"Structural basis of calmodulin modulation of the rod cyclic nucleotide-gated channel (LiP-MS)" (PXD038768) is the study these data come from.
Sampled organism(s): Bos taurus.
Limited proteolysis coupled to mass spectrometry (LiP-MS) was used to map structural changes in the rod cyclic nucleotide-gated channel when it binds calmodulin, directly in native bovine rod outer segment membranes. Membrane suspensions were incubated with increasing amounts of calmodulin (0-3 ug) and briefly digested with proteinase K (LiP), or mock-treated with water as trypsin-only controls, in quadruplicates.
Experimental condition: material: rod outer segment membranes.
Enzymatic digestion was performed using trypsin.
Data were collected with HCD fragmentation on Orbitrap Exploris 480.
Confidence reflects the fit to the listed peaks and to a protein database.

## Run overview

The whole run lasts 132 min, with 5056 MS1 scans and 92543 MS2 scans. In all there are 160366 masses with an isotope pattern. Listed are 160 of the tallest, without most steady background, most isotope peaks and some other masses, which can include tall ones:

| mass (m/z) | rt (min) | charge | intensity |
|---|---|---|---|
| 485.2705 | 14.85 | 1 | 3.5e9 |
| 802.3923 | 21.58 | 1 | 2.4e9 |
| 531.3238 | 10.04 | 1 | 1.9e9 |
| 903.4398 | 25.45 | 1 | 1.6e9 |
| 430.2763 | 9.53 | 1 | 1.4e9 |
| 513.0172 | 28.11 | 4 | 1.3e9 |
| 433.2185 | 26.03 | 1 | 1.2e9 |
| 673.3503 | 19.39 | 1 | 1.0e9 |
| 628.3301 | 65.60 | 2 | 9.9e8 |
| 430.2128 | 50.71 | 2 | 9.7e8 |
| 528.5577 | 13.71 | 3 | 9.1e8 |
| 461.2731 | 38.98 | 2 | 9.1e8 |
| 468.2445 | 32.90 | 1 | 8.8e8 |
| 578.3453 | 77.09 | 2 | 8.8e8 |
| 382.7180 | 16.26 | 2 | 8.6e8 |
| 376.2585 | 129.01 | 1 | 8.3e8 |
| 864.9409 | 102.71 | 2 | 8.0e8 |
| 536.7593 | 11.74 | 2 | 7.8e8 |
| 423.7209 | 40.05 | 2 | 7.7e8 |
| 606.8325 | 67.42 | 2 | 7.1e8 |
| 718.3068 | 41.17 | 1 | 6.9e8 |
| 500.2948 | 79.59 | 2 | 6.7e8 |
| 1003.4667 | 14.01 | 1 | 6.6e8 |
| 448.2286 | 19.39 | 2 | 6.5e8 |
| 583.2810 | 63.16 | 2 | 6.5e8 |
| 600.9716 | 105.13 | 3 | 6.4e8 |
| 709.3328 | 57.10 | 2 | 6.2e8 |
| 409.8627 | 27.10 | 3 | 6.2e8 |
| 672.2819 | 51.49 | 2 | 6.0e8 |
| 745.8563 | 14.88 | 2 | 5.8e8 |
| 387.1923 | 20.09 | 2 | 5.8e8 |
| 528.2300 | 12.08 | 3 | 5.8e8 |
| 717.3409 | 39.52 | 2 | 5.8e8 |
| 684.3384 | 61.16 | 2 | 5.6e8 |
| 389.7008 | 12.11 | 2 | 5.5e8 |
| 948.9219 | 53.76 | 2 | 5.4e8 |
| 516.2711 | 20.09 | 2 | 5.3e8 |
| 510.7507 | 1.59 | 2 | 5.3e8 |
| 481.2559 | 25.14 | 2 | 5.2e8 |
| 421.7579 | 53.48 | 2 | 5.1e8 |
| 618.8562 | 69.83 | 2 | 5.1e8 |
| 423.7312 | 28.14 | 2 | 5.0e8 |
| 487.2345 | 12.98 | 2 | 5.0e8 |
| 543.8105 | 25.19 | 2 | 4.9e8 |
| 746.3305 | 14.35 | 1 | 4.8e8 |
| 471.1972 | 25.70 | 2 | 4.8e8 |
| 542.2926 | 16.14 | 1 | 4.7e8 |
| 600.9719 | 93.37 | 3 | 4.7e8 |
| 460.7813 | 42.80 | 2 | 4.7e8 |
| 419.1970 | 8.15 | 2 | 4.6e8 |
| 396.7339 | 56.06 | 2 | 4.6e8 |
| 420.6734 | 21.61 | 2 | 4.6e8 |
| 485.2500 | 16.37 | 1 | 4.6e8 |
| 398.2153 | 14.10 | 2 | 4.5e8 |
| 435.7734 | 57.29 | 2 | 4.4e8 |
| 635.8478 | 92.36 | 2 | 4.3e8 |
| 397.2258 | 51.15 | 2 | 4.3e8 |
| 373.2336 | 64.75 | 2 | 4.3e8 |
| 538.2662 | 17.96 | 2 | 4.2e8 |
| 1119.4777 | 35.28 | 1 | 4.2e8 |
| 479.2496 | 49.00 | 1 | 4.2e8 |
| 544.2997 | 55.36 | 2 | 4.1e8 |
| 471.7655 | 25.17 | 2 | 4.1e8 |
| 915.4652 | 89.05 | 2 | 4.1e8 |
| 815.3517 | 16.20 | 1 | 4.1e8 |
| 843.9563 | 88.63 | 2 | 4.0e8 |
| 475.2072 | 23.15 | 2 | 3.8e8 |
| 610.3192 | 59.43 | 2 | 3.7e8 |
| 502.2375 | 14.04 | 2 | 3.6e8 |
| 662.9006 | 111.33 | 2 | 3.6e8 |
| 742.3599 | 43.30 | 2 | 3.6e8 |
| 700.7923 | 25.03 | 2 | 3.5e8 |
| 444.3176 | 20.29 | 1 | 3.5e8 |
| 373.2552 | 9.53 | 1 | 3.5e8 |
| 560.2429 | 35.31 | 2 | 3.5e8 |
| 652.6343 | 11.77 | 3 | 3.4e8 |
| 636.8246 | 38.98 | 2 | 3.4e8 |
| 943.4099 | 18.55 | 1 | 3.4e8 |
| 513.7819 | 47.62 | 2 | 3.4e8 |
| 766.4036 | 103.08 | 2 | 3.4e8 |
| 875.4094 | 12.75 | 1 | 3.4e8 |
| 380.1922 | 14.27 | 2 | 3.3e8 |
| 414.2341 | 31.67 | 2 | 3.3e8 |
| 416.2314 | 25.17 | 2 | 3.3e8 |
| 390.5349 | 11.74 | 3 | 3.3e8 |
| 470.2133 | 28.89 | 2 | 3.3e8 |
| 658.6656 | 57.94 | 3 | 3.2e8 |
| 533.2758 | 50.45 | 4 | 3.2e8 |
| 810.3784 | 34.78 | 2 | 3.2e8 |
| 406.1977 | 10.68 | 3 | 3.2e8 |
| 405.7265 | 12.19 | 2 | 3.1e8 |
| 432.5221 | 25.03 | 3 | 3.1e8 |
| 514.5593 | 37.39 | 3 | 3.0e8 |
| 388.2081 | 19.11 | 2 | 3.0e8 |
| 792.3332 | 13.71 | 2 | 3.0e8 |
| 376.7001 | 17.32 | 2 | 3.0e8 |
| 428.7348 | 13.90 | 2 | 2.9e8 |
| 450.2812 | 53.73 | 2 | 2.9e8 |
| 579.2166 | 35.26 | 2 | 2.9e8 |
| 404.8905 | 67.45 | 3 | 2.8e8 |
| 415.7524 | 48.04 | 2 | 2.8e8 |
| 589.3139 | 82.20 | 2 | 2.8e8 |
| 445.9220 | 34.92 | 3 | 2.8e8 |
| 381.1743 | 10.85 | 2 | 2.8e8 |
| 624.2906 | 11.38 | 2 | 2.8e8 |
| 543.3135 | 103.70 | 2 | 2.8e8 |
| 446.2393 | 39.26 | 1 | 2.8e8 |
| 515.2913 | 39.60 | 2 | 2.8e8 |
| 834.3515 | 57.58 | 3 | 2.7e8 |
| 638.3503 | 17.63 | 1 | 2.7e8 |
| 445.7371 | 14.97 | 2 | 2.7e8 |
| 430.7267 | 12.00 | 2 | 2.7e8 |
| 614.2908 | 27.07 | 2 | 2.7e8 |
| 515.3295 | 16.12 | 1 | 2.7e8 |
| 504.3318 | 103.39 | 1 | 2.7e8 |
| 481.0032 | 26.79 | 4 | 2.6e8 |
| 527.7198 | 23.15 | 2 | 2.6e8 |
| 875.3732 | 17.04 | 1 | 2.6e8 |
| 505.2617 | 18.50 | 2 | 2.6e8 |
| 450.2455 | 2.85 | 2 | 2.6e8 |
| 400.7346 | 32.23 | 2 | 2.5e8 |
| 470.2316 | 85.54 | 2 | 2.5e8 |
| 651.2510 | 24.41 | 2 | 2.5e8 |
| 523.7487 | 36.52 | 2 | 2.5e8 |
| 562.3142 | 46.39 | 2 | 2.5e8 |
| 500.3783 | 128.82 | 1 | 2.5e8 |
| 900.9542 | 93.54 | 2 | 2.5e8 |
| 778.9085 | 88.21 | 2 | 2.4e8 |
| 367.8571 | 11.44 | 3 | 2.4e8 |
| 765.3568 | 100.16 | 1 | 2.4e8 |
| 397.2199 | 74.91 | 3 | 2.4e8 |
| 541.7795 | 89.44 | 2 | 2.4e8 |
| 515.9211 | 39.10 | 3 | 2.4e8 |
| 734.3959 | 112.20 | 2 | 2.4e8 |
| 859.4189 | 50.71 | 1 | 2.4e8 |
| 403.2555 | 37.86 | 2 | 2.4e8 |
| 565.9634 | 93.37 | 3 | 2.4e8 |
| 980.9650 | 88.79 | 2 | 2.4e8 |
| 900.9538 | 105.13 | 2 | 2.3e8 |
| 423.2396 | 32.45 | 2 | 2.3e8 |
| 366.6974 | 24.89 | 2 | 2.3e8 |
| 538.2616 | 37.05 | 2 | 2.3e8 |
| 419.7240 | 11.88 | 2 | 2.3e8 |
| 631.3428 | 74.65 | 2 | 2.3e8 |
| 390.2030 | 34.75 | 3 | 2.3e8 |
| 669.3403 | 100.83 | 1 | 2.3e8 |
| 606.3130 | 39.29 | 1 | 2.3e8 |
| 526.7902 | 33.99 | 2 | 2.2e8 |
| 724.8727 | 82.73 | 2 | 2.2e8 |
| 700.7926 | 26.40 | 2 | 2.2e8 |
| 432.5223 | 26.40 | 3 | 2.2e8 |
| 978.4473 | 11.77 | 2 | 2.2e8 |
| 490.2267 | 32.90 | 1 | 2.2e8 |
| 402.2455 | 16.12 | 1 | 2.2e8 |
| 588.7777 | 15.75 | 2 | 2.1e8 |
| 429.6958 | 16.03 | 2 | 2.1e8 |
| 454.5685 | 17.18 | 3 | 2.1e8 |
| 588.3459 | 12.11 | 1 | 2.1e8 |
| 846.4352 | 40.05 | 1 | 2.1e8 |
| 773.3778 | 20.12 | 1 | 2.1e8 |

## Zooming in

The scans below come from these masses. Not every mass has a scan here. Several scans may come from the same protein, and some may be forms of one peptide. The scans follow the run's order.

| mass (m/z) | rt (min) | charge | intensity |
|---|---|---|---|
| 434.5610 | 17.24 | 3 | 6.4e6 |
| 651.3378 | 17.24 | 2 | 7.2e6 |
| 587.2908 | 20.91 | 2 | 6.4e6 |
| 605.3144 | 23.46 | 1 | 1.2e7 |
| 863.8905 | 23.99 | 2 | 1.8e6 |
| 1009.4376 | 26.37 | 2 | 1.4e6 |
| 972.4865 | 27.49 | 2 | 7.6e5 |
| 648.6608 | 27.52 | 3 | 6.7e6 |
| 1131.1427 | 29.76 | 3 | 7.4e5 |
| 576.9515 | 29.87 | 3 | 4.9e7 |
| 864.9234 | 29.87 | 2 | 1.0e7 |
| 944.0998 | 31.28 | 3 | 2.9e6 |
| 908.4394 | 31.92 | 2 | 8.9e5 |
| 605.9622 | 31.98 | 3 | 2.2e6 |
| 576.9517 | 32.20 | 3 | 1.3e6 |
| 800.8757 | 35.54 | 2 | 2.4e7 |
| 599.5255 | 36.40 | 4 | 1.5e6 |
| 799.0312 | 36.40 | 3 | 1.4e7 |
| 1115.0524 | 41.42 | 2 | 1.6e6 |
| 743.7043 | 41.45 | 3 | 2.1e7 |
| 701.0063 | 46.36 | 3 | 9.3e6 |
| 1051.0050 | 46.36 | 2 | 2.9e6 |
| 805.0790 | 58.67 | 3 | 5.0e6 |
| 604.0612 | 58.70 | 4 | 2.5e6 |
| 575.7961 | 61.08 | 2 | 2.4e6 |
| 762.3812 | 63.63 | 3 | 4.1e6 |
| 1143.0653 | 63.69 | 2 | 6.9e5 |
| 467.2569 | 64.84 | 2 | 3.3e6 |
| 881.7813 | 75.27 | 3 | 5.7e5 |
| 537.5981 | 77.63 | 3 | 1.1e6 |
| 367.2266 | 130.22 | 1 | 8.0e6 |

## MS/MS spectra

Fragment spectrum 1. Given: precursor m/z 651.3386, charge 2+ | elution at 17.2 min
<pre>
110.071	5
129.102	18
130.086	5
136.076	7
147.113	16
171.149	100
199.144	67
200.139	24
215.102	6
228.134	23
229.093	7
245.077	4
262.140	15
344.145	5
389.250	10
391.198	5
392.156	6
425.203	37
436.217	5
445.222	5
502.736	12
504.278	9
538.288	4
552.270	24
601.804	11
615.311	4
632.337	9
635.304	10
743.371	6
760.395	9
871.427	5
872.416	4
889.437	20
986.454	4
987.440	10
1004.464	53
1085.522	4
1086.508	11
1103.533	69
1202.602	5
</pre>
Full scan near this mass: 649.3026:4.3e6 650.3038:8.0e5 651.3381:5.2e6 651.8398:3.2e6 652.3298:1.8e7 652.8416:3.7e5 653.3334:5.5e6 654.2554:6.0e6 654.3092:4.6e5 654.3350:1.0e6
ID: VVVDEQQDNKK
How sure: 0.99
Alternative assignments: none
From: Sodium/potassium/calcium exchanger 1 (SLC24A1, Q28139)
Explained peaks: 129.102 y1-H2O, 130.086 y1-NH3, 147.113 y1, 171.149 a2, 199.144 b2, 215.102 VD internal, 245.077 DE internal, 344.145 VDE internal, 389.250 y3, 436.217 y7-H2O 2+, 445.222 y7 2+, 502.736 y8 2+, 504.278 y4, 552.270 y9 2+, 601.804 y10 2+, 615.311 y5-NH3, 632.337 y5, 743.371 y6-NH3, 760.395 y6, 871.427 y7-H2O, 872.416 y7-NH3, 889.437 y7, 986.454 y8-H2O, 987.440 y8-NH3, 1004.464 y8, 1085.522 y9-H2O, 1086.508 y9-NH3, 1103.533 y9, 1202.602 y10

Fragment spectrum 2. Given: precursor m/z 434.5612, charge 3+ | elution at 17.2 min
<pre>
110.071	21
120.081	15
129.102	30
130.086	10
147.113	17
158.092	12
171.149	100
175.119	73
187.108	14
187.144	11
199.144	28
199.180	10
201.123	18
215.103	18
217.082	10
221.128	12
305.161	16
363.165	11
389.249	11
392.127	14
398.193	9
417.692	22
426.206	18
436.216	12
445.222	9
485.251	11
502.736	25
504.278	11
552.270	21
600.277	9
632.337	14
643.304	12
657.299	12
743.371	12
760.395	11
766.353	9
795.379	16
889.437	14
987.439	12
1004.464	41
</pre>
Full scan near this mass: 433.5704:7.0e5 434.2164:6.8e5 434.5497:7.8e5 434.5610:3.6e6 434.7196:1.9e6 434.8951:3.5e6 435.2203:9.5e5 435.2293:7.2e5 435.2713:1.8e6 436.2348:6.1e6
Same neutral mass as scan 1, at another charge and at about the same time. Shared peaks include scan 1's y4, y5, y6, y7, y7 2+, y8, y8 2+ and y9 2+.
ID: VVVDEQQDNKK
How sure: 0.99
Alternative assignments: none
From: Sodium/potassium/calcium exchanger 1 (SLC24A1, Q28139)
Explained peaks: 129.102 y1-H2O, 130.086 y1-NH3, 147.113 y1, 171.149 a2, 187.108 VD-CO internal, 199.144 b2, 215.103 VD internal, 389.249 y3, 436.216 y7-H2O 2+, 445.222 y7 2+, 502.736 y8 2+, 504.278 y4, 552.270 y9 2+, 632.337 y5, 743.371 y6-NH3, 760.395 y6, 889.437 y7, 987.439 y8-NH3, 1004.464 y8

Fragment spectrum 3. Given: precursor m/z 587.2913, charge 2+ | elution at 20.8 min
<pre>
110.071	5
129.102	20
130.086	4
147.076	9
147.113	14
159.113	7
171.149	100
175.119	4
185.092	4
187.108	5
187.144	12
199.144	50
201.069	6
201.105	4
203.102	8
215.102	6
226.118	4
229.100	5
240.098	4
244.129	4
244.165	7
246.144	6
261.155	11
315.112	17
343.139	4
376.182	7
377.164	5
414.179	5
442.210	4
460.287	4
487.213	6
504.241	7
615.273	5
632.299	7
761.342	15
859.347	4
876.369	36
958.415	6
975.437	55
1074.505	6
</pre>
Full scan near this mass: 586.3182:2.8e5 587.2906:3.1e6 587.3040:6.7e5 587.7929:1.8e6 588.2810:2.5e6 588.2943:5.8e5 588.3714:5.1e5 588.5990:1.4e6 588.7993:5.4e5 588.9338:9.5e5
Against scan 2, this peptide measures about 128.09 Da lighter. Recurring here: scan 2's b2 and y1. Shifted by that mass: that scan's y3 to 261.155 (y2 here), y4 to 376.182 (y3 here), y5 to 504.241 (y4 here), y6 to 632.299 (y5 here), y7 to 761.342 (y6 here).
ID: VVVDEQQDNK
How sure: 0.99
Alternative assignments: none
From: Sodium/potassium/calcium exchanger 1 (SLC24A1, Q28139)
Explained peaks: 129.102 y1-H2O, 130.086 y1-NH3, 147.113 y1, 171.149 a2, 187.108 VD-CO internal, 199.144 b2, 215.102 VD internal, 244.129 y2-NH3, 261.155 y2, 376.182 y3, 487.213 y4-NH3, 504.241 y4, 615.273 y5-NH3, 632.299 y5, 761.342 y6, 859.347 y7-NH3, 876.369 y7, 958.415 y8-NH3, 975.437 y8, 1074.505 y9

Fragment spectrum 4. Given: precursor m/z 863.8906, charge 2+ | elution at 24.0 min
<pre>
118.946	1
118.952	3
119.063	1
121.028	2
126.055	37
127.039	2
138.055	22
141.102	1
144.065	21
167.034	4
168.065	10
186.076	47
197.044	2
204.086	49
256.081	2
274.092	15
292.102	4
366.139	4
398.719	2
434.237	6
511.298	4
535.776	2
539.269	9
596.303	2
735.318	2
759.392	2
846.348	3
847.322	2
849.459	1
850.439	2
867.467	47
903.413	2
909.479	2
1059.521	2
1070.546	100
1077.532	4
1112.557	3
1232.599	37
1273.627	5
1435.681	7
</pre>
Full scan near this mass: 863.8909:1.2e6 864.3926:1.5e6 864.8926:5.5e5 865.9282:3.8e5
ID: no confident match

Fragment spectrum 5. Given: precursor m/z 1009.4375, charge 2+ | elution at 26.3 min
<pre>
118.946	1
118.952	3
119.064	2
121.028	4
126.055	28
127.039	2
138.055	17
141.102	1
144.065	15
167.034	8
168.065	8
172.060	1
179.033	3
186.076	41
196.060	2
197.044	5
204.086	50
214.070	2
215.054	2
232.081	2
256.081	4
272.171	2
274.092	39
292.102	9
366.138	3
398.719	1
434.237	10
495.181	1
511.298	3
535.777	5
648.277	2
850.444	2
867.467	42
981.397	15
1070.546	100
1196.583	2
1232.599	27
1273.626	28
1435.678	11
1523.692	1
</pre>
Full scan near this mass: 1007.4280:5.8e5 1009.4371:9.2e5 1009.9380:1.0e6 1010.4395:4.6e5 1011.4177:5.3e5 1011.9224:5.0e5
ID: none found

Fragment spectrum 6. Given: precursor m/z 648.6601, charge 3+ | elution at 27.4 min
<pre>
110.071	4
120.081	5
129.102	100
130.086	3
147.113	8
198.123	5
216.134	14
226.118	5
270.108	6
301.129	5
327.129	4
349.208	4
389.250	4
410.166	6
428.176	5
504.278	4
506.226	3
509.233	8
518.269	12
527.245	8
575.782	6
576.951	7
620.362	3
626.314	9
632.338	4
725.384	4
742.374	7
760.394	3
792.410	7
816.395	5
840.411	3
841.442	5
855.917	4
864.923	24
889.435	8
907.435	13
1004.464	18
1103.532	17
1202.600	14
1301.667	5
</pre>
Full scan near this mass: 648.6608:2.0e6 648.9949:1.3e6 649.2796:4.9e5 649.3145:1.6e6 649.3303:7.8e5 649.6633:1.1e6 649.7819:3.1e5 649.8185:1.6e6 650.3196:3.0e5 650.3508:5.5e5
Against scan 1, this peptide measures about 642.30 Da heavier. Shared peaks include scan 1's y3, y4, y5, y6, y7, y8, y9 and y10. Shifted by that mass: scan 1's b2 to 841.442 (b9 here).
ID: SKPGDGTVVVDEQQDNKK
How sure: 0.99
Alternative assignments: none
From: Sodium/potassium/calcium exchanger 1 (SLC24A1, Q28139)
Explained peaks: 129.102 y1-H2O, 130.086 y1-NH3, 147.113 y1, 198.123 b2-H2O, 216.134 b2, 270.108 PGD internal, 327.129 PGDG internal, 389.250 y3, 428.176 PGDGT internal, 504.278 y4, 527.245 PGDGTV internal, 576.951 y16 3+, 632.338 y5, 742.374 b8, 760.394 y6, 816.395 y15 2+, 841.442 b9, 855.917 y16-H2O 2+, 864.923 y16 2+, 889.435 y7, 1004.464 y8, 1103.532 y9, 1202.600 y10, 1301.667 y11

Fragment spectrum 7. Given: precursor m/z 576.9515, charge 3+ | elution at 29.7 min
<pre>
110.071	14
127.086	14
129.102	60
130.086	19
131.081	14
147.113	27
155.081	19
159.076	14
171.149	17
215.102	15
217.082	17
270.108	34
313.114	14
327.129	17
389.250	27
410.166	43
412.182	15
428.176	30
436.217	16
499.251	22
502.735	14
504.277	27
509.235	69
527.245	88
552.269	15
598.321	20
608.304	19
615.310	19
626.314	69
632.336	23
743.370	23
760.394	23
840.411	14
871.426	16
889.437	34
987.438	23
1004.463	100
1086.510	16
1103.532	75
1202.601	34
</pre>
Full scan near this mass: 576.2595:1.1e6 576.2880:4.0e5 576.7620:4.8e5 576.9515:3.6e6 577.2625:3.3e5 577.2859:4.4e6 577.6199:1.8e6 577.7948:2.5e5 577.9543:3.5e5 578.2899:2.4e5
Against scan 6, the neutral mass is about 215.13 Da lighter. Recurring here: that scan's y3, y4, y5, y6, y7, y8, y9 and y10. Moved by the same mass: that scan's b8 to 527.245 (b6 here), b9 to 626.314 (b7 here).
ID: PGDGTVVVDEQQDNKK
How sure: 0.99
Alternative assignments: none
From: Sodium/potassium/calcium exchanger 1 (SLC24A1, Q28139)
Explained peaks: 127.086 a2, 129.102 y1-H2O, 130.086 y1-NH3, 131.081 GT-CO internal, 147.113 y1, 155.081 b2, 159.076 GT internal, 215.102 VD internal, 270.108 b3, 327.129 b4, 389.250 y3, 410.166 b5-H2O, 428.176 b5, 436.217 y7-H2O 2+, 499.251 a6, 502.735 y8 2+, 504.277 y4, 509.235 b6-H2O, 527.245 b6, 552.269 y9 2+, 598.321 a7, 608.304 b7-H2O, 615.310 y5-NH3, 626.314 b7, 632.336 y5, 743.370 y6-NH3, 760.394 y6, 840.411 b9, 871.426 y7-H2O, 889.437 y7, 987.438 y8-NH3, 1004.463 y8, 1086.510 y9-NH3, 1103.532 y9, 1202.601 y10

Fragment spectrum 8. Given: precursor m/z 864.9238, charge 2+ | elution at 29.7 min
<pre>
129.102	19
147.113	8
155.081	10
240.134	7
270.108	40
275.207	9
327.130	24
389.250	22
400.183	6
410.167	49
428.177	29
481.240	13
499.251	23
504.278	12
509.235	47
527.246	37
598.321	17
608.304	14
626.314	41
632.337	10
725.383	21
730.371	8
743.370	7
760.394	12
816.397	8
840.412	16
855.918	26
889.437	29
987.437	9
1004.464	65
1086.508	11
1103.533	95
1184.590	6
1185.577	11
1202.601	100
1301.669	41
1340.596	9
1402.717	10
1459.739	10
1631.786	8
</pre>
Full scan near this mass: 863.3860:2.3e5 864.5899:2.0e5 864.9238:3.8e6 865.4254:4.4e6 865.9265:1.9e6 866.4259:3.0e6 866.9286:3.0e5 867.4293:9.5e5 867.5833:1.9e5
Same neutral mass as scan 7, at another charge and at about the same time. Recurring here: scan 7's y3, y4, y5, y6, y7, y8, y9 and y10.
ID: PGDGTVVVDEQQDNKK
How sure: 0.99
Alternative assignments: none
From: Sodium/potassium/calcium exchanger 1 (SLC24A1, Q28139)
Explained peaks: 129.102 y1-H2O, 147.113 y1, 155.081 b2, 270.108 b3, 275.207 y2, 327.130 b4, 389.250 y3, 400.183 a5, 410.167 b5-H2O, 428.177 b5, 499.251 a6, 504.278 y4, 509.235 b6-H2O, 527.246 b6, 598.321 a7, 608.304 b7-H2O, 626.314 b7, 632.337 y5, 725.383 b8, 730.371 y13 2+, 743.370 y6-NH3, 760.394 y6, 816.397 y15 2+, 840.412 b9, 855.918 parent-H2O 2+, 889.437 y7, 987.437 y8-NH3, 1004.464 y8, 1086.508 y9-NH3, 1103.533 y9, 1184.590 y10-H2O, 1185.577 y10-NH3, 1202.601 y10, 1301.669 y11, 1340.596 b13, 1402.717 y12, 1459.739 y13, 1631.786 y15

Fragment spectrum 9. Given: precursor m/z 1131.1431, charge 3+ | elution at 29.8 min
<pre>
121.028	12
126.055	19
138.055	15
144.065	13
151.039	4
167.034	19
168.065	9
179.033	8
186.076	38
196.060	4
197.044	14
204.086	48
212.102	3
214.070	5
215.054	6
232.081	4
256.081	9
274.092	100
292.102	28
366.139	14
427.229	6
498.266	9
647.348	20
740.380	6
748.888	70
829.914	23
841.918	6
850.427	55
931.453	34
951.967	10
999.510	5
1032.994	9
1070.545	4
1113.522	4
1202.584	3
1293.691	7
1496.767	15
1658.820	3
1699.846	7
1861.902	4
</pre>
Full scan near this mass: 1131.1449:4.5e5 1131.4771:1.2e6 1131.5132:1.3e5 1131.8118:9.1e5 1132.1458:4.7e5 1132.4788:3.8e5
ID: unidentified

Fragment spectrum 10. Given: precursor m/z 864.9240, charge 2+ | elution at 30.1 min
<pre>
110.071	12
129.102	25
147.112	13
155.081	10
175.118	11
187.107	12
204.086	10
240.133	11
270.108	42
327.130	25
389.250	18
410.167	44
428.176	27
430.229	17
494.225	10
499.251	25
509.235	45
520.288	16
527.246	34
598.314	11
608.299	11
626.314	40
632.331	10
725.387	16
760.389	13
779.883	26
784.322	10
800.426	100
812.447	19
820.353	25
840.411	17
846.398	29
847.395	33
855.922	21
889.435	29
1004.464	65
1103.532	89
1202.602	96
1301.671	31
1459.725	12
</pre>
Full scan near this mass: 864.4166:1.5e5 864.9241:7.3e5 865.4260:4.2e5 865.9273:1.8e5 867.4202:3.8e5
Same precursor as scan 8 and at about the same time. The peaks in common include scan 8's y5, y6, y7, y8, y9, y10, y11 and y13.
ID: PGDGTVVVDEQQDNKK
How sure: 0.99
Alternative assignments: none
From: Sodium/potassium/calcium exchanger 1 (SLC24A1, Q28139)
Explained peaks: 129.102 y1-H2O, 147.112 y1, 155.081 b2, 270.108 b3, 327.130 b4, 389.250 y3, 410.167 b5-H2O, 428.176 b5, 494.225 y8-NH3 2+, 499.251 a6, 509.235 b6-H2O, 527.246 b6, 608.299 b7-H2O, 626.314 b7, 632.331 y5, 725.387 b8, 760.389 y6, 840.411 b9, 855.922 parent-H2O 2+, 889.435 y7, 1004.464 y8, 1103.532 y9, 1202.602 y10, 1301.671 y11, 1459.725 y13

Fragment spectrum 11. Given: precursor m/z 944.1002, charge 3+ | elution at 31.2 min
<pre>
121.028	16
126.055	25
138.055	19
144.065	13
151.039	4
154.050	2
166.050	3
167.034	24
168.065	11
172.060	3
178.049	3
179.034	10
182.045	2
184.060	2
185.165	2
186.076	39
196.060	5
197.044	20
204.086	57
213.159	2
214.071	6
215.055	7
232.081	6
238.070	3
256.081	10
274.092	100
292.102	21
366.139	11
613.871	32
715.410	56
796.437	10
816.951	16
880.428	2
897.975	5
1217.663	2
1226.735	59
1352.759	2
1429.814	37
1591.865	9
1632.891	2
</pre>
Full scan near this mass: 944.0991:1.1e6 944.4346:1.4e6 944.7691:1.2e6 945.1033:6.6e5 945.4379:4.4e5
ID: not identified

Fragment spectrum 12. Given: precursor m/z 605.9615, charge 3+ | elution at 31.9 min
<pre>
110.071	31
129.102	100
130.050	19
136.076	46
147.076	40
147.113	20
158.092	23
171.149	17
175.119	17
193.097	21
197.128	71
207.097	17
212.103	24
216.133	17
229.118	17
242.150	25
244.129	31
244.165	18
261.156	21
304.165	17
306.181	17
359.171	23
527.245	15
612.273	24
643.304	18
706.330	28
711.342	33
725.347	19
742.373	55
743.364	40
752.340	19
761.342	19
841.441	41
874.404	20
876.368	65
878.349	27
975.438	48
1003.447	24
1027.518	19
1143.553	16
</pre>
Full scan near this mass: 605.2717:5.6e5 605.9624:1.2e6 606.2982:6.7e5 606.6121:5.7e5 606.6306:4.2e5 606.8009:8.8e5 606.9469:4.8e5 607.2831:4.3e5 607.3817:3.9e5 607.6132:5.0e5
Against scan 6, this peptide measures about 128.10 Da lighter. The peaks in common include scan 6's b2, b8, b9 and y1. Moved by the same mass: scan 6's y3 to 261.156 (y2 here), y7 to 761.342 (y6 here), y8 to 876.368 (y7 here), y9 to 975.438 (y8 here).
ID: SKPGDGTVVVDEQQDNK
How sure: 0.99
Alternative assignments: none
From: Sodium/potassium/calcium exchanger 1 (SLC24A1, Q28139)
Explained peaks: 129.102 y1-H2O, 147.113 y1, 216.133 b2, 244.129 y2-NH3, 261.156 y2, 527.245 PGDGTV internal, 643.304 b7, 725.347 b8-NH3, 742.373 b8, 761.342 y6, 841.441 b9, 876.368 y7, 975.438 y8

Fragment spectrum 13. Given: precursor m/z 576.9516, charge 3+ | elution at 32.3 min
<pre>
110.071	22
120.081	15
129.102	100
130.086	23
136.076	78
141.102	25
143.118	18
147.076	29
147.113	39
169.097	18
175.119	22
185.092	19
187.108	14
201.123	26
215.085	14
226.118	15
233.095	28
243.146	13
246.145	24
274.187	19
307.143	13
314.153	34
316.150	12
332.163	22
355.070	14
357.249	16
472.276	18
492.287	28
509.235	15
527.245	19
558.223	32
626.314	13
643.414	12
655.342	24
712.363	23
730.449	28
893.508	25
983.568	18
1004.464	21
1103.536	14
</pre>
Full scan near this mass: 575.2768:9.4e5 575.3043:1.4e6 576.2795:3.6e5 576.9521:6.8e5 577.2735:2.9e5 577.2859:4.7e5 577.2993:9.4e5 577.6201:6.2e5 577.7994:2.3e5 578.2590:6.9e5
The same neutral mass as scan 8, at another charge, but 3 min later. The peaks in common include that scan's b6, b7, y1, y8 and y9.
ID: PGDGTVVVDEQQDNKK
How sure: 0.90
Alternative assignments: none
From: Sodium/potassium/calcium exchanger 1 (SLC24A1, Q28139)
Explained peaks: 129.102 y1-H2O, 130.086 y1-NH3, 147.113 y1, 509.235 b6-H2O, 527.245 b6, 626.314 b7, 1004.464 y8, 1103.536 y9

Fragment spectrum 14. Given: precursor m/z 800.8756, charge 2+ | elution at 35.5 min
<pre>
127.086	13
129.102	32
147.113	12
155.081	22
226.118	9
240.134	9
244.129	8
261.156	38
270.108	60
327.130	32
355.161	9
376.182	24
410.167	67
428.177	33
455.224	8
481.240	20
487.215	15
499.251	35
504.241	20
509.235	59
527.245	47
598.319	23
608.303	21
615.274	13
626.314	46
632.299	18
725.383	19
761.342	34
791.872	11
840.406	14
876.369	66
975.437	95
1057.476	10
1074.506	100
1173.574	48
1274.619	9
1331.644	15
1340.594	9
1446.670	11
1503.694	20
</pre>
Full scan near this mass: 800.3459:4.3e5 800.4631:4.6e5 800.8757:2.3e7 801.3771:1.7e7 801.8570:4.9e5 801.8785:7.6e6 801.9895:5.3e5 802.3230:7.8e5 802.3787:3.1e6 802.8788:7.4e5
Against scan 7, the neutral mass is about 128.10 Da lighter. The peaks in common include scan 7's b2, b3, b4, b5, b6, b7, b9 and y1. Shifted by that mass: that scan's y3 to 261.156 (y2 here), y4 to 376.182 (y3 here), y5 to 504.241 (y4 here), y6 to 632.299 (y5 here), y7 to 761.342 (y6 here).
ID: PGDGTVVVDEQQDNK
How sure: 0.99
Alternative assignments: none
From: Sodium/potassium/calcium exchanger 1 (SLC24A1, Q28139)
Explained peaks: 127.086 a2, 129.102 y1-H2O, 147.113 y1, 155.081 b2, 244.129 y2-NH3, 261.156 y2, 270.108 b3, 327.130 b4, 376.182 y3, 410.167 b5-H2O, 428.177 b5, 487.215 y4-NH3, 499.251 a6, 504.241 y4, 509.235 b6-H2O, 527.245 b6, 598.319 a7, 608.303 b7-H2O, 615.274 y5-NH3, 626.314 b7, 632.299 y5, 725.383 b8, 761.342 y6, 791.872 parent-H2O 2+, 840.406 b9, 876.369 y7, 975.437 y8, 1057.476 y9-NH3, 1074.506 y9, 1173.574 y10, 1274.619 y11, 1331.644 y12, 1340.594 b13, 1446.670 y13, 1503.694 y14

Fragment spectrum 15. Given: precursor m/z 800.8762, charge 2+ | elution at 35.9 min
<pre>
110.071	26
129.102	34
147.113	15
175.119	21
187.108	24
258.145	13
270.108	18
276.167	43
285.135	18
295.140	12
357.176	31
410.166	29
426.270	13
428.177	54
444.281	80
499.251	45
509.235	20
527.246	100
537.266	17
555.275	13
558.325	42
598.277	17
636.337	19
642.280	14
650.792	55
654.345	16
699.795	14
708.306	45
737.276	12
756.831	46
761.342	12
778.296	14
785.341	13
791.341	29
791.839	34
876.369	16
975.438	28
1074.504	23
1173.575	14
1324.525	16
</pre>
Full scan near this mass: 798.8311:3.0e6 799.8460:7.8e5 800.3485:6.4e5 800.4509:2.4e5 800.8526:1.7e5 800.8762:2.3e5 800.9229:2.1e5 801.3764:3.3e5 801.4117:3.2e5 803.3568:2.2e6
The same precursor as scan 14 and at about the same time. The peaks in common include scan 14's b5, b6, y1, y6, y7, y8, y9 and y10.
ID: PGDGTVVVDEQQDNK
How sure: 0.99
Alternative assignments: none
From: Sodium/potassium/calcium exchanger 1 (SLC24A1, Q28139)
Explained peaks: 129.102 y1-H2O, 147.113 y1, 258.145 GTV internal, 270.108 b3, 410.166 b5-H2O, 428.177 b5, 499.251 a6, 509.235 b6-H2O, 527.246 b6, 761.342 y6, 876.369 y7, 975.438 y8, 1074.504 y9, 1173.575 y10

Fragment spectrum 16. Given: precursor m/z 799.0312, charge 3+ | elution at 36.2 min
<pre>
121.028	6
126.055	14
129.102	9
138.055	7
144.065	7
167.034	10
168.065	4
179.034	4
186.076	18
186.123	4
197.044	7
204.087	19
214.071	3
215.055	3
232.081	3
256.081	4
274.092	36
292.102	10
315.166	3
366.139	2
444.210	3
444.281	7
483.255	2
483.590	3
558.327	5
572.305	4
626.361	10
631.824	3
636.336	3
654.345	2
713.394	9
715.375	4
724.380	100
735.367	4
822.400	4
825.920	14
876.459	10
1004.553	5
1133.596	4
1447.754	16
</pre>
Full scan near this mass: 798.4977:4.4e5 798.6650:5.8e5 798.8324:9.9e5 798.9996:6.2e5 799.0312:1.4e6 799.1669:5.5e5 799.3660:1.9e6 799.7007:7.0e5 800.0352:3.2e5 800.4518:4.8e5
ID: GKEEKYSPSPLGR with O-linked sugar of composition HexNAc1Hex1NeuAc2 (+947.323 Da) (unlocalised)
How sure: 0.90
Alternative assignments: none
From: Sodium/potassium/calcium exchanger 1 (SLC24A1, Q28139)
Explained peaks: 138.055 oxonium HexNAc fragment, 144.065 oxonium HexNAc fragment, 168.065 oxonium HexNAc-2H2O, 186.076 oxonium HexNAc-H2O, 186.123 b2, 204.087 oxonium HexNAc, 274.092 oxonium NeuAc-H2O, 292.102 oxonium NeuAc, 315.166 b3, 366.139 oxonium HexHexNAc, 444.210 b4, 483.255 Y0 3+, 483.590 Y0 3+ iso1, 572.305 b5, 626.361 y6, 631.824 y11 2+, 713.394 y7, 724.380 Y0 2+, 735.367 b6, 822.400 b7, 825.920 Y1 2+, 876.459 y8, 1004.553 y9, 1133.596 y10, 1447.754 Y0

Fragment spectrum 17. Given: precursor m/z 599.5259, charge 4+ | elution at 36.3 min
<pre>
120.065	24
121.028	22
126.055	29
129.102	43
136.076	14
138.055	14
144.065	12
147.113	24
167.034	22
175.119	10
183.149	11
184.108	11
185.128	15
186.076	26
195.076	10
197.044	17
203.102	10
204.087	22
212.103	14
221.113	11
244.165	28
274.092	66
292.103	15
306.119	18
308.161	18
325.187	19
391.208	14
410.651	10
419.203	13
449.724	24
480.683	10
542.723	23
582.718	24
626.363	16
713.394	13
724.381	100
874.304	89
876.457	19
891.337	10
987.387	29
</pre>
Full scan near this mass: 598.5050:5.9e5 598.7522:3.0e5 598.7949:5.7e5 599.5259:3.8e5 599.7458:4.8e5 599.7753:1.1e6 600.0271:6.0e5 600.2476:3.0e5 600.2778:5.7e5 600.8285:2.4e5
ID: unassigned

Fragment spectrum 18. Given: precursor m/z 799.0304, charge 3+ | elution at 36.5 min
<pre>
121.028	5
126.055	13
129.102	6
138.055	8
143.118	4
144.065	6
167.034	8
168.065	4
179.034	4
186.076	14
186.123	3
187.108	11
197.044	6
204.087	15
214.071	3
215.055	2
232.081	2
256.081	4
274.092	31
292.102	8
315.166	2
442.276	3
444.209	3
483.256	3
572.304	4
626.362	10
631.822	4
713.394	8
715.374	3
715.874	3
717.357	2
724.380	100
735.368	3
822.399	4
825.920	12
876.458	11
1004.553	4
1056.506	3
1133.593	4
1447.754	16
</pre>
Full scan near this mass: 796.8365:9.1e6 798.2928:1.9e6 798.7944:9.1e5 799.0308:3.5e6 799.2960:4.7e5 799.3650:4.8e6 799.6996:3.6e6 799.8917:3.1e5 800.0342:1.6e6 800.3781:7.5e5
ID: GKEEKYSPSPLGR, carrying O-linked sugar of composition HexNAc1Hex1NeuAc2 (+947.323 Da) at an undetermined site
How sure: 0.90
Alternative assignments: none
From: Sodium/potassium/calcium exchanger 1 (SLC24A1, Q28139)
Explained peaks: 138.055 oxonium HexNAc fragment, 144.065 oxonium HexNAc fragment, 168.065 oxonium HexNAc-2H2O, 186.076 oxonium HexNAc-H2O, 186.123 b2, 204.087 oxonium HexNAc, 274.092 oxonium NeuAc-H2O, 292.102 oxonium NeuAc, 315.166 b3, 442.276 y4, 444.209 b4, 483.256 Y0 3+, 572.304 b5, 626.362 y6, 631.822 y11 2+, 713.394 y7, 717.357 b6-H2O, 724.380 Y0 2+, 735.368 b6, 822.399 b7, 825.920 Y1 2+, 876.458 y8, 1004.553 y9, 1133.593 y10, 1447.754 Y0

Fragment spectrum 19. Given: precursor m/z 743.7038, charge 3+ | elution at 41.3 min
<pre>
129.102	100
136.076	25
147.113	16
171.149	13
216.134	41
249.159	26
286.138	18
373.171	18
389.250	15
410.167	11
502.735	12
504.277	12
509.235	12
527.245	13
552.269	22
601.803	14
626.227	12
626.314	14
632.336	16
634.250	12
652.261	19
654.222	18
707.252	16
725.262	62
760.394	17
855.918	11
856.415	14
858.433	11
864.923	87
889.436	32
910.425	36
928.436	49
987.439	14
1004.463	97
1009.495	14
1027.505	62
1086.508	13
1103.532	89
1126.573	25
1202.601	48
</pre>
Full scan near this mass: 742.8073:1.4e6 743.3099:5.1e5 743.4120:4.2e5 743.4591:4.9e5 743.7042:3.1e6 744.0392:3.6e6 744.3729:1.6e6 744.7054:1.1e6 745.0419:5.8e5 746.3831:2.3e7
Relative to scan 6, this peptide measures about 285.13 Da heavier. Shared peaks include scan 6's y4, y5, y6, y7, y8, y9, y10 and y16 2+. Moved by the same mass: scan 6's b8 to 1027.505 (b11 here), b9 to 1126.573 (b12 here).
ID: GDLSKPGDGTVVVDEQQDNKK
How sure: 0.99
Alternative assignments: none
From: Sodium/potassium/calcium exchanger 1 (SLC24A1, Q28139)
Explained peaks: 129.102 y1-H2O, 147.113 y1, 216.134 SK internal, 286.138 b3, 373.171 b4, 389.250 y3, 502.735 y8 2+, 504.277 y4, 527.245 PGDGTV internal, 552.269 y9 2+, 601.803 y10 2+, 632.336 y5, 760.394 y6, 855.918 y16-H2O 2+, 856.415 y16-NH3 2+, 864.923 y16 2+, 889.436 y7, 910.425 b10-H2O, 928.436 b10, 987.439 y8-NH3, 1004.463 y8, 1009.495 b11-H2O, 1027.505 b11, 1086.508 y9-NH3, 1103.532 y9, 1126.573 b12, 1202.601 y10

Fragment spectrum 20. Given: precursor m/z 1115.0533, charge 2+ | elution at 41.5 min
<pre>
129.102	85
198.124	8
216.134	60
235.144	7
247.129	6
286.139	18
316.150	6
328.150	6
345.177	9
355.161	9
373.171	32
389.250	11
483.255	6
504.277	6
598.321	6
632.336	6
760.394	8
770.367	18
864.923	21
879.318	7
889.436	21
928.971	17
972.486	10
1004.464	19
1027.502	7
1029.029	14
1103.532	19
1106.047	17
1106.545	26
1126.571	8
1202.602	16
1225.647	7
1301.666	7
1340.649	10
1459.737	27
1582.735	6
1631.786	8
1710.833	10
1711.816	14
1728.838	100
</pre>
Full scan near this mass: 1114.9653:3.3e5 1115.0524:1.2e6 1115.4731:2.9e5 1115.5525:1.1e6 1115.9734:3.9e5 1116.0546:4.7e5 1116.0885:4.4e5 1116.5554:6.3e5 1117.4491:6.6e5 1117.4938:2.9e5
The same neutral mass as scan 19, in a different charge state and at about the same time. Recurring here: scan 19's y4, y5, y6, y7, y8, y9, y10 and y16 2+.
ID: GDLSKPGDGTVVVDEQQDNKK
How sure: 0.99
Alternative assignments: none
From: Sodium/potassium/calcium exchanger 1 (SLC24A1, Q28139)
Explained peaks: 129.102 y1-H2O, 198.124 SK-H2O internal, 216.134 SK internal, 286.139 b3, 316.150 DLS internal, 345.177 a4, 355.161 b4-H2O, 373.171 b4, 389.250 y3, 483.255 b5-H2O, 504.277 y4, 598.321 b6, 632.336 y5, 760.394 y6, 770.367 b8, 864.923 y16 2+, 889.436 y7, 928.971 y17 2+, 972.486 y18 2+, 1004.464 y8, 1027.502 b11, 1029.029 y19 2+, 1103.532 y9, 1106.047 parent-H2O 2+, 1106.545 parent-NH3 2+, 1126.571 b12, 1202.602 y10, 1225.647 b13, 1301.666 y11, 1459.737 y13, 1631.786 y15, 1710.833 y16-H2O, 1711.816 y16-NH3, 1728.838 y16

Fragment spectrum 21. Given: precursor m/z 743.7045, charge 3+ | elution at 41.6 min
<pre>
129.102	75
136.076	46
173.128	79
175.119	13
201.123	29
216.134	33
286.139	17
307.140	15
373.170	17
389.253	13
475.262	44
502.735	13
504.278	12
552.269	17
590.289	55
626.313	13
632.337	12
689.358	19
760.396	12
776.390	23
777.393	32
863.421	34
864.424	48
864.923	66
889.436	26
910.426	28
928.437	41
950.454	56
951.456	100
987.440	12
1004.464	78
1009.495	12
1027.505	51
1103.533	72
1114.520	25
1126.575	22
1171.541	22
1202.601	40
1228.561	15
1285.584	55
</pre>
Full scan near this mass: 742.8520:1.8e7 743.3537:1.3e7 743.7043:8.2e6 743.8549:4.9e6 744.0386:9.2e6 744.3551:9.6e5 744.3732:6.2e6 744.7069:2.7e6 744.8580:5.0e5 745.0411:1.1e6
The same neutral mass as scan 20, in a different charge state and at about the same time. Shared peaks include scan 20's y4, y5, y6, y7, y8, y9, y10 and y16 2+.
ID: GDLSKPGDGTVVVDEQQDNKK
How sure: 0.99
Alternative assignments: none
From: Sodium/potassium/calcium exchanger 1 (SLC24A1, Q28139)
Explained peaks: 129.102 y1-H2O, 173.128 LS-CO internal, 201.123 LS internal, 216.134 SK internal, 286.139 b3, 373.170 b4, 389.253 y3, 502.735 y8 2+, 504.278 y4, 552.269 y9 2+, 632.337 y5, 760.396 y6, 863.421 b17 2+, 864.923 y16 2+, 889.436 y7, 910.426 b10-H2O, 928.437 b10, 987.440 y8-NH3, 1004.464 y8, 1009.495 b11-H2O, 1027.505 b11, 1103.533 y9, 1126.575 b12, 1202.601 y10

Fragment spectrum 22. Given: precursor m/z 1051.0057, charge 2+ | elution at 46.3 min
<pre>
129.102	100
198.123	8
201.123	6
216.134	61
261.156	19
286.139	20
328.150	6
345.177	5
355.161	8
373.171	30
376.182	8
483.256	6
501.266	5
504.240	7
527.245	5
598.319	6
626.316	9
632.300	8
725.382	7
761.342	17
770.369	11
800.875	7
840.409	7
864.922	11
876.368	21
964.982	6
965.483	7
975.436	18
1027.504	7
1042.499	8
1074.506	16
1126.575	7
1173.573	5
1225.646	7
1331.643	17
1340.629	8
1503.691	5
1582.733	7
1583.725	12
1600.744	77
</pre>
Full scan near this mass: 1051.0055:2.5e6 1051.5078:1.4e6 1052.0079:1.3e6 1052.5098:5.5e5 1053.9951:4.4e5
Compared with scan 19, this peptide measures about 128.09 Da lighter. Recurring here: scan 19's b3, b4, b11 and b12. Shifted by that mass: that scan's y3 to 261.156 (y2 here), y4 to 376.182 (y3 here), y5 to 504.240 (y4 here), y6 to 632.300 (y5 here), y7 to 761.342 (y6 here).
ID: GDLSKPGDGTVVVDEQQDNK
How sure: 0.99
Alternative assignments: none
From: Sodium/potassium/calcium exchanger 1 (SLC24A1, Q28139)
Explained peaks: 129.102 y1-H2O, 198.123 SK-H2O internal, 201.123 LS internal, 216.134 SK internal, 261.156 y2, 286.139 b3, 345.177 a4, 355.161 b4-H2O, 373.171 b4, 376.182 y3, 483.256 b5-H2O, 501.266 b5, 504.240 y4, 527.245 PGDGTV internal, 598.319 b6, 632.300 y5, 761.342 y6, 770.369 b8, 800.875 y15 2+, 864.922 y16 2+, 876.368 y7, 964.982 y18 2+, 965.483 y18 2+ iso1, 975.436 y8, 1027.504 b11, 1042.499 parent-NH3 2+, 1074.506 y9, 1126.575 b12, 1173.573 y10, 1225.646 b13, 1331.643 y12, 1503.691 y14, 1582.733 y15-H2O, 1583.725 y15-NH3, 1600.744 y15

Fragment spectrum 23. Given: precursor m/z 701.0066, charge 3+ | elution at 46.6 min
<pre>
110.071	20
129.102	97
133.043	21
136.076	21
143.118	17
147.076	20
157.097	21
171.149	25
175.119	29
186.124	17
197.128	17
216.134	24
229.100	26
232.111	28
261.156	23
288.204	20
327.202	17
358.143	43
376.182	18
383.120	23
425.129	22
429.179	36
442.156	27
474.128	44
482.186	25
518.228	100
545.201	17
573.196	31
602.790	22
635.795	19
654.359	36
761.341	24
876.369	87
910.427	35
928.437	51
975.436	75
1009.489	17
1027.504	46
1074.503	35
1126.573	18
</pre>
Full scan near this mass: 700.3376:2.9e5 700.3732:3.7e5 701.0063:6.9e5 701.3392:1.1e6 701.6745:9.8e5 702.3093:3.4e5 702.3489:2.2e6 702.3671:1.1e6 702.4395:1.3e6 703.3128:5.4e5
The same neutral mass as scan 22, in a different charge state and at about the same time. Recurring here: that scan's b11, b12, y2, y3, y6, y7, y8 and y9.
ID: GDLSKPGDGTVVVDEQQDNK
How sure: 0.90
Alternative assignments: none
From: Sodium/potassium/calcium exchanger 1 (SLC24A1, Q28139)
Explained peaks: 129.102 y1-H2O, 261.156 y2, 376.182 y3, 761.341 y6, 876.369 y7, 910.427 b10-H2O, 928.437 b10, 975.436 y8, 1009.489 b11-H2O, 1027.504 b11, 1074.503 y9, 1126.573 b12

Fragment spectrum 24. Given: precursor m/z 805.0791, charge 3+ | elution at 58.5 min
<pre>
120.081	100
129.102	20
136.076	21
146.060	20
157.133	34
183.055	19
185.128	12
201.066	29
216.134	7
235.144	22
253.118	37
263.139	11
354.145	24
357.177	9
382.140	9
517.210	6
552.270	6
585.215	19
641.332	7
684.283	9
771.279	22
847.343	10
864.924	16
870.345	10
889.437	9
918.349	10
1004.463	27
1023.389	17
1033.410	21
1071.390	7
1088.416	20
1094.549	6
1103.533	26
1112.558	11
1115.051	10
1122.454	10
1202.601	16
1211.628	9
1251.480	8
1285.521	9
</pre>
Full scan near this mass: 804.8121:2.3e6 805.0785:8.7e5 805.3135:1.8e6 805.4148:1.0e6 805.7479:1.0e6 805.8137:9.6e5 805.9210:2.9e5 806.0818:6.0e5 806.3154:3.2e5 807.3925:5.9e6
Relative to scan 20, the neutral mass is about 184.12 Da heavier. The peaks in common include scan 20's y7, y8, y9, y10 and y16 2+. Moved by the same mass: that scan's b11 to 1211.628 (b13 here).
ID: ALGDLSKPGDGTVVVDEQQDNKK
How sure: 0.90
Alternative assignments: none
From: Sodium/potassium/calcium exchanger 1 (SLC24A1, Q28139)
Explained peaks: 129.102 y1-H2O, 157.133 a2, 185.128 b2, 357.177 b4, 552.270 y9 2+, 864.924 y16 2+, 889.437 y7, 1004.463 y8, 1094.549 b12-H2O, 1103.533 y9, 1112.558 b12, 1115.051 y21 2+, 1202.601 y10, 1211.628 b13

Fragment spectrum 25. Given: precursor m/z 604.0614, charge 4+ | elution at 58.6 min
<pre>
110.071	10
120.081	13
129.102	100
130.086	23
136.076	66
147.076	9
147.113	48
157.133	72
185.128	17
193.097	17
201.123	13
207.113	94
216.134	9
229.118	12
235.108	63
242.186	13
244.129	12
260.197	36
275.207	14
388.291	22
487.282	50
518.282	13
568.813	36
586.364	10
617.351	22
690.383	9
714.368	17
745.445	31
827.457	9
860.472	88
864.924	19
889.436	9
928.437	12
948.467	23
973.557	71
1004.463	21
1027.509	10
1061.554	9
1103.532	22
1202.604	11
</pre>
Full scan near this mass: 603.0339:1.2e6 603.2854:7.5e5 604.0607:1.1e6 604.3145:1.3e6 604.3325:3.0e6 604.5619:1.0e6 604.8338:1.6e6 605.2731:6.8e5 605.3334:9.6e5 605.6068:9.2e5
The same neutral mass as scan 24, in a different charge state and at about the same time. The peaks in common include that scan's b2, y7, y8, y9, y10 and y16 2+.
ID: ALGDLSKPGDGTVVVDEQQDNKK
How sure: 0.90
Alternative assignments: none
From: Sodium/potassium/calcium exchanger 1 (SLC24A1, Q28139)
Explained peaks: 129.102 y1-H2O, 130.086 y1-NH3, 147.113 y1, 157.133 a2, 185.128 b2, 244.129 y4-NH3 2+, 275.207 y2, 864.924 y16 2+, 889.436 y7, 1004.463 y8, 1103.532 y9, 1202.604 y10

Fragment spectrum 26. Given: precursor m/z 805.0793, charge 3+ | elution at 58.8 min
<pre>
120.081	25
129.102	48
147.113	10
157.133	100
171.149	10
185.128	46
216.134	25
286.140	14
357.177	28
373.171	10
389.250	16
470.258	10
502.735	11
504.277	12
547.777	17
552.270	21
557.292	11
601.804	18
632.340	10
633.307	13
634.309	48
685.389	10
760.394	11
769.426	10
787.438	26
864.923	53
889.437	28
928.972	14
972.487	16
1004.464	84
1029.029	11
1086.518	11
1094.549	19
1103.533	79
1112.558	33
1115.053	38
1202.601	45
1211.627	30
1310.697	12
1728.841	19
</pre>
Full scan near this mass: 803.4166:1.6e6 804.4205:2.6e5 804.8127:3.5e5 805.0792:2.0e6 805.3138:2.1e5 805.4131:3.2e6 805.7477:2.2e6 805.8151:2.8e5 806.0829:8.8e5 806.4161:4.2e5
Same neutral mass as scan 25, in a different charge state and at about the same time. Recurring here: scan 25's b2, y1, y7, y8, y9, y10 and y16 2+.
ID: ALGDLSKPGDGTVVVDEQQDNKK
How sure: 0.99
Alternative assignments: none
From: Sodium/potassium/calcium exchanger 1 (SLC24A1, Q28139)
Explained peaks: 129.102 y1-H2O, 147.113 y1, 157.133 a2, 185.128 b2, 216.134 SK internal, 286.140 LGD internal, 357.177 b4, 373.171 GDLS internal, 389.250 y3, 470.258 b5, 502.735 y8 2+, 504.277 y4, 547.777 b12-H2O 2+, 552.270 y9 2+, 557.292 b6, 601.804 y10 2+, 632.340 y5, 685.389 b7, 760.394 y6, 864.923 y16 2+, 889.437 y7, 928.972 y17 2+, 972.487 y18 2+, 1004.464 y8, 1029.029 y19 2+, 1094.549 b12-H2O, 1103.533 y9, 1112.558 b12, 1115.053 y21 2+, 1202.601 y10, 1211.627 b13, 1310.697 b14, 1728.841 y16

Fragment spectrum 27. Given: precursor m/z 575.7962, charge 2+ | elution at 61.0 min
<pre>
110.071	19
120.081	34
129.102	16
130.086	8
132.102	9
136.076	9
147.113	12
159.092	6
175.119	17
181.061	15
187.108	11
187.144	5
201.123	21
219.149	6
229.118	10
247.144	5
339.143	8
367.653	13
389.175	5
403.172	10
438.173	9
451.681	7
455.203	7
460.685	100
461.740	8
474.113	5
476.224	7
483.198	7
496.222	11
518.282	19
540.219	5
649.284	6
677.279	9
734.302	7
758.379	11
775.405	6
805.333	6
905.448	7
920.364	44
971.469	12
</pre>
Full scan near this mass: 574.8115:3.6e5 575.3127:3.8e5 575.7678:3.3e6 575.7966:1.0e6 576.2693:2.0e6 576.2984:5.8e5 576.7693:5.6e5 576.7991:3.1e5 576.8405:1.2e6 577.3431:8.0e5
ID: DLFSVEERR
How sure: 0.99
Alternative assignments: none
From: Sodium/potassium/calcium exchanger 1 (SLC24A1, Q28139)
Explained peaks: 120.081 F immonium, 175.119 y1, 201.123 a2, 229.118 b2, 461.740 y7 2+, 518.282 y8 2+, 758.379 y6-NH3, 775.405 y6, 905.448 y7-NH3

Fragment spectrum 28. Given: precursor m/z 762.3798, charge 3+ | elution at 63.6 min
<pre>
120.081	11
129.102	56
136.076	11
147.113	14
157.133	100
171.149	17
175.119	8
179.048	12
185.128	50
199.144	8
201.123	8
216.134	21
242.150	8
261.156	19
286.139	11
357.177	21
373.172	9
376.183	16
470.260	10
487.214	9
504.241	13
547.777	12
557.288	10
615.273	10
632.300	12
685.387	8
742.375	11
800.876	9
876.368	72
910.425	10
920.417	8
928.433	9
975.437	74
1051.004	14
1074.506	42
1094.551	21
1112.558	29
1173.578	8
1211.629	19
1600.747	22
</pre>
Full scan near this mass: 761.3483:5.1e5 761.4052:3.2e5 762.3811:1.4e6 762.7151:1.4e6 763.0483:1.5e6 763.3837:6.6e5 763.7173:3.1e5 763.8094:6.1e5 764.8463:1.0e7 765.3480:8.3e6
Against scan 24, this peptide measures about 128.10 Da lighter. Shared peaks include scan 24's b2, b4, b12 and b13. Moved by the same mass, divided by the ion's charge: scan 24's y8 to 876.368 (y7 here), y9 to 975.437 (y8 here), y10 to 1074.506 (y9 here), y16 2+ to 800.876 (y15 2+ here), y21 2+ to 1051.004 (y20 2+ here).
ID: ALGDLSKPGDGTVVVDEQQDNK
How sure: 0.99
Alternative assignments: none
From: Sodium/potassium/calcium exchanger 1 (SLC24A1, Q28139)
Explained peaks: 129.102 y1-H2O, 147.113 y1, 157.133 a2, 171.149 VV-CO internal, 185.128 b2, 199.144 VV internal, 201.123 LS internal, 216.134 SK internal, 242.150 b3, 261.156 y2, 286.139 LGD internal, 357.177 b4, 373.172 GDLS internal, 376.183 y3, 470.260 b5, 487.214 y4-NH3, 504.241 y4, 547.777 b12-H2O 2+, 557.288 b6, 615.273 y5-NH3, 632.300 y5, 685.387 b7, 800.876 y15 2+, 876.368 y7, 975.437 y8, 1051.004 y20 2+, 1074.506 y9, 1094.551 b12-H2O, 1112.558 b12, 1173.578 y10, 1211.629 b13, 1600.747 y15

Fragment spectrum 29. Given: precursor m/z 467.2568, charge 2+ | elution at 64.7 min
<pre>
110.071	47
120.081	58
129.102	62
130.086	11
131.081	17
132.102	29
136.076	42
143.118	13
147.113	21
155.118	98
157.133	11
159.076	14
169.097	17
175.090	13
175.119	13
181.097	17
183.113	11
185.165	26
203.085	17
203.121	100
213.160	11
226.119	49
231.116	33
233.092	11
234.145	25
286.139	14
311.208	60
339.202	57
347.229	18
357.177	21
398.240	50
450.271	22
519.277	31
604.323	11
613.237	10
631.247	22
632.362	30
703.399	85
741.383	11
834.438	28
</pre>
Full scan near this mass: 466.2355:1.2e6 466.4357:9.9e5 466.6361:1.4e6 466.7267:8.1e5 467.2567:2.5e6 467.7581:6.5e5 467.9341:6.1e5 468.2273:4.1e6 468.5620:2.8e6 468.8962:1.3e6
ID: VMALGDLSK
How sure: 0.99
Alternative assignments: none
From: Sodium/potassium/calcium exchanger 1 (SLC24A1, Q28139)
Explained peaks: 129.102 y1-H2O, 130.086 y1-NH3, 147.113 y1, 203.121 a2, 231.116 b2, 234.145 y2, 286.139 LGD internal, 347.229 y3, 357.177 ALGD internal, 519.277 y5, 632.362 y6, 703.399 y7, 834.438 y8

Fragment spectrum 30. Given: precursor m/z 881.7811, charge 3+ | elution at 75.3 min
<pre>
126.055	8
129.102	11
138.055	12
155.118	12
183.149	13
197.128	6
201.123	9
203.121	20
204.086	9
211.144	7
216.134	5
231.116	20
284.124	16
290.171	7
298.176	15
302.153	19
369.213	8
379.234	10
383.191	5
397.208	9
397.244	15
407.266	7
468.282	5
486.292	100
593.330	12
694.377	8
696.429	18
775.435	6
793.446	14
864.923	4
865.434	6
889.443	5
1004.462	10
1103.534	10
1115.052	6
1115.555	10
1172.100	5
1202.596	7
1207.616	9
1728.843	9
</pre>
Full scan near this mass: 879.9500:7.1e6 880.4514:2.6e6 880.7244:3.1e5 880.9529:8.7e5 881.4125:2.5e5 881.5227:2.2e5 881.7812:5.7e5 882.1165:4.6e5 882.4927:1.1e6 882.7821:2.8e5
Against scan 25, the neutral mass is about 230.10 Da heavier. Recurring here: that scan's y7, y8, y9, y10 and y16 2+.
ID: VMALGDLSKPGDGTVVVDEQQDNKK
How sure: 0.90
Alternative assignments: none
From: Sodium/potassium/calcium exchanger 1 (SLC24A1, Q28139)
Explained peaks: 129.102 y1-H2O, 203.121 a2, 231.116 b2, 302.153 b3, 864.923 y16 2+, 889.443 y7, 1004.462 y8, 1103.534 y9, 1115.052 y21 2+, 1115.555 y21 2+ iso1, 1202.596 y10, 1728.843 y16

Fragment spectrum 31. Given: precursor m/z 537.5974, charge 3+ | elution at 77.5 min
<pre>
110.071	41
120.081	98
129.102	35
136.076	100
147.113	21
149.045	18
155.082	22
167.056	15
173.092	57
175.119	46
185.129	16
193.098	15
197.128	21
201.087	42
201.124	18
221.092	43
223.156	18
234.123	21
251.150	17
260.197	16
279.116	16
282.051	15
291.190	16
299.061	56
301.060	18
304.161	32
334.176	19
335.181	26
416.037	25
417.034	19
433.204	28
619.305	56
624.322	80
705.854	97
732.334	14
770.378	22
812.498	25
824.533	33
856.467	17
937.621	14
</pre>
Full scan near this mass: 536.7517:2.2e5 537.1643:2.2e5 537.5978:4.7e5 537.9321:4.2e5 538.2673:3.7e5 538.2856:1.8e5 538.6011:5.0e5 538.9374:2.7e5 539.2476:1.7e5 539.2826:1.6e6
ID: AEYPRDLFSVEER
How sure: 0.99
Alternative assignments: none
From: Sodium/potassium/calcium exchanger 1 (SLC24A1, Q28139)
Explained peaks: 120.081 F immonium, 136.076 Y immonium, 173.092 a2, 175.119 y1, 201.087 b2, 304.161 y2, 334.176 FSV internal, 433.204 y3, 619.305 y5, 624.322 y10 2+, 705.854 y11 2+, 732.334 b6, 770.378 y12 2+

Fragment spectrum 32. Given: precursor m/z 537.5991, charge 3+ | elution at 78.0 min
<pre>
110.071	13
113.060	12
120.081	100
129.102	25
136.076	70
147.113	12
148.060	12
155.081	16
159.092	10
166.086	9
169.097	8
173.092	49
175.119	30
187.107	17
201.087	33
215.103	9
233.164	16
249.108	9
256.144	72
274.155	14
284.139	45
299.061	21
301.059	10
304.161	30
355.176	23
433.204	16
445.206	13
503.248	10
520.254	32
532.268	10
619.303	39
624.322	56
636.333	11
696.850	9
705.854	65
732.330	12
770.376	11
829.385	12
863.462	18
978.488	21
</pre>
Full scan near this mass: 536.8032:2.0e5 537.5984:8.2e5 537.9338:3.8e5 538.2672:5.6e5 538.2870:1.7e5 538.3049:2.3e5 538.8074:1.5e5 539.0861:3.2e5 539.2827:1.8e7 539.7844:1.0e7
Same precursor as scan 31 and at about the same time. Recurring here: that scan's b6, y1, y2, y3, y5, y10 2+, y11 2+ and y12 2+.
ID: AEYPRDLFSVEER
How sure: 0.99
Alternative assignments: none
From: Sodium/potassium/calcium exchanger 1 (SLC24A1, Q28139)
Explained peaks: 120.081 F immonium, 136.076 Y immonium, 169.097 SV-H2O internal, 173.092 a2, 175.119 y1, 187.107 SV internal, 201.087 b2, 304.161 y2, 433.204 y3, 532.268 y4, 619.303 y5, 624.322 y10 2+, 696.850 y11-H2O 2+, 705.854 y11 2+, 732.330 b6, 770.376 y12 2+

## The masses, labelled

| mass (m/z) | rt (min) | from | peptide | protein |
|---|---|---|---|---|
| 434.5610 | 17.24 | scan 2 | VVVDEQQDNKK | SLC24A1 |
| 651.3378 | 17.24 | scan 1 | VVVDEQQDNKK | SLC24A1 |
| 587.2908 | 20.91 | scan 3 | VVVDEQQDNK | SLC24A1 |
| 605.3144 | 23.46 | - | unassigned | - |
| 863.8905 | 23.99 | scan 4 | unassigned | - |
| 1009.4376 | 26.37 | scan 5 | unassigned | - |
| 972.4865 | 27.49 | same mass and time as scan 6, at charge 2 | SKPGDGTVVVDEQQDNKK | SLC24A1 |
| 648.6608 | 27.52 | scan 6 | SKPGDGTVVVDEQQDNKK | SLC24A1 |
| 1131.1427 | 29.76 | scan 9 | unassigned | - |
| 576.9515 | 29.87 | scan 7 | PGDGTVVVDEQQDNKK | SLC24A1 |
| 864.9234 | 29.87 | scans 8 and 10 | PGDGTVVVDEQQDNKK | SLC24A1 |
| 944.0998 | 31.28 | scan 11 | unassigned | - |
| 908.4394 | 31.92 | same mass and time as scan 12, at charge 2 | SKPGDGTVVVDEQQDNK | SLC24A1 |
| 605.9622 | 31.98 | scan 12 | SKPGDGTVVVDEQQDNK | SLC24A1 |
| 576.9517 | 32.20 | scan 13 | PGDGTVVVDEQQDNKK | SLC24A1 |
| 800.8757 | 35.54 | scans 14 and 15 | PGDGTVVVDEQQDNK | SLC24A1 |
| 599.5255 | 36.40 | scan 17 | unassigned | - |
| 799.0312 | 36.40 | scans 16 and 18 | GKEEKYSPSPLGR + O-linked sugar of composition HexNAc1Hex1NeuAc2 (+947.323 Da) (site open) | SLC24A1 |
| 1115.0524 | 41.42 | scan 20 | GDLSKPGDGTVVVDEQQDNKK | SLC24A1 |
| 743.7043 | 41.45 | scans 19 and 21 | GDLSKPGDGTVVVDEQQDNKK | SLC24A1 |
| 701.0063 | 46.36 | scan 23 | GDLSKPGDGTVVVDEQQDNK | SLC24A1 |
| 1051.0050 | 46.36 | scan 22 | GDLSKPGDGTVVVDEQQDNK | SLC24A1 |
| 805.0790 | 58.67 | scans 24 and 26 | ALGDLSKPGDGTVVVDEQQDNKK | SLC24A1 |
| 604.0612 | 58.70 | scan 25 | ALGDLSKPGDGTVVVDEQQDNKK | SLC24A1 |
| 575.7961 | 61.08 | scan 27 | DLFSVEERR | SLC24A1 |
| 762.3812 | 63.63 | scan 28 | ALGDLSKPGDGTVVVDEQQDNK | SLC24A1 |
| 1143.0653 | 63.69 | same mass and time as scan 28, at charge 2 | ALGDLSKPGDGTVVVDEQQDNK | SLC24A1 |
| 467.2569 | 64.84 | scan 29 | VMALGDLSK | SLC24A1 |
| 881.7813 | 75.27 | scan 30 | VMALGDLSKPGDGTVVVDEQQDNKK | SLC24A1 |
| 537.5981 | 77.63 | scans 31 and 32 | AEYPRDLFSVEER | SLC24A1 |
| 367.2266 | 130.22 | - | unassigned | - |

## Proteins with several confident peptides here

- Scans 1, 2, 3, 6, 7, 8, 10, 12, 13, 14, 15, 16, 18, 19, 20, 21, 22, 23, 24, 25, 26, 27, 28, 29, 30, 31 and 32: 15 peptides of Sodium/potassium/calcium exchanger 1 (SLC24A1, Q28139). These scans cover residues 183-195, 432-445 and 616-640 of its 1216 residues.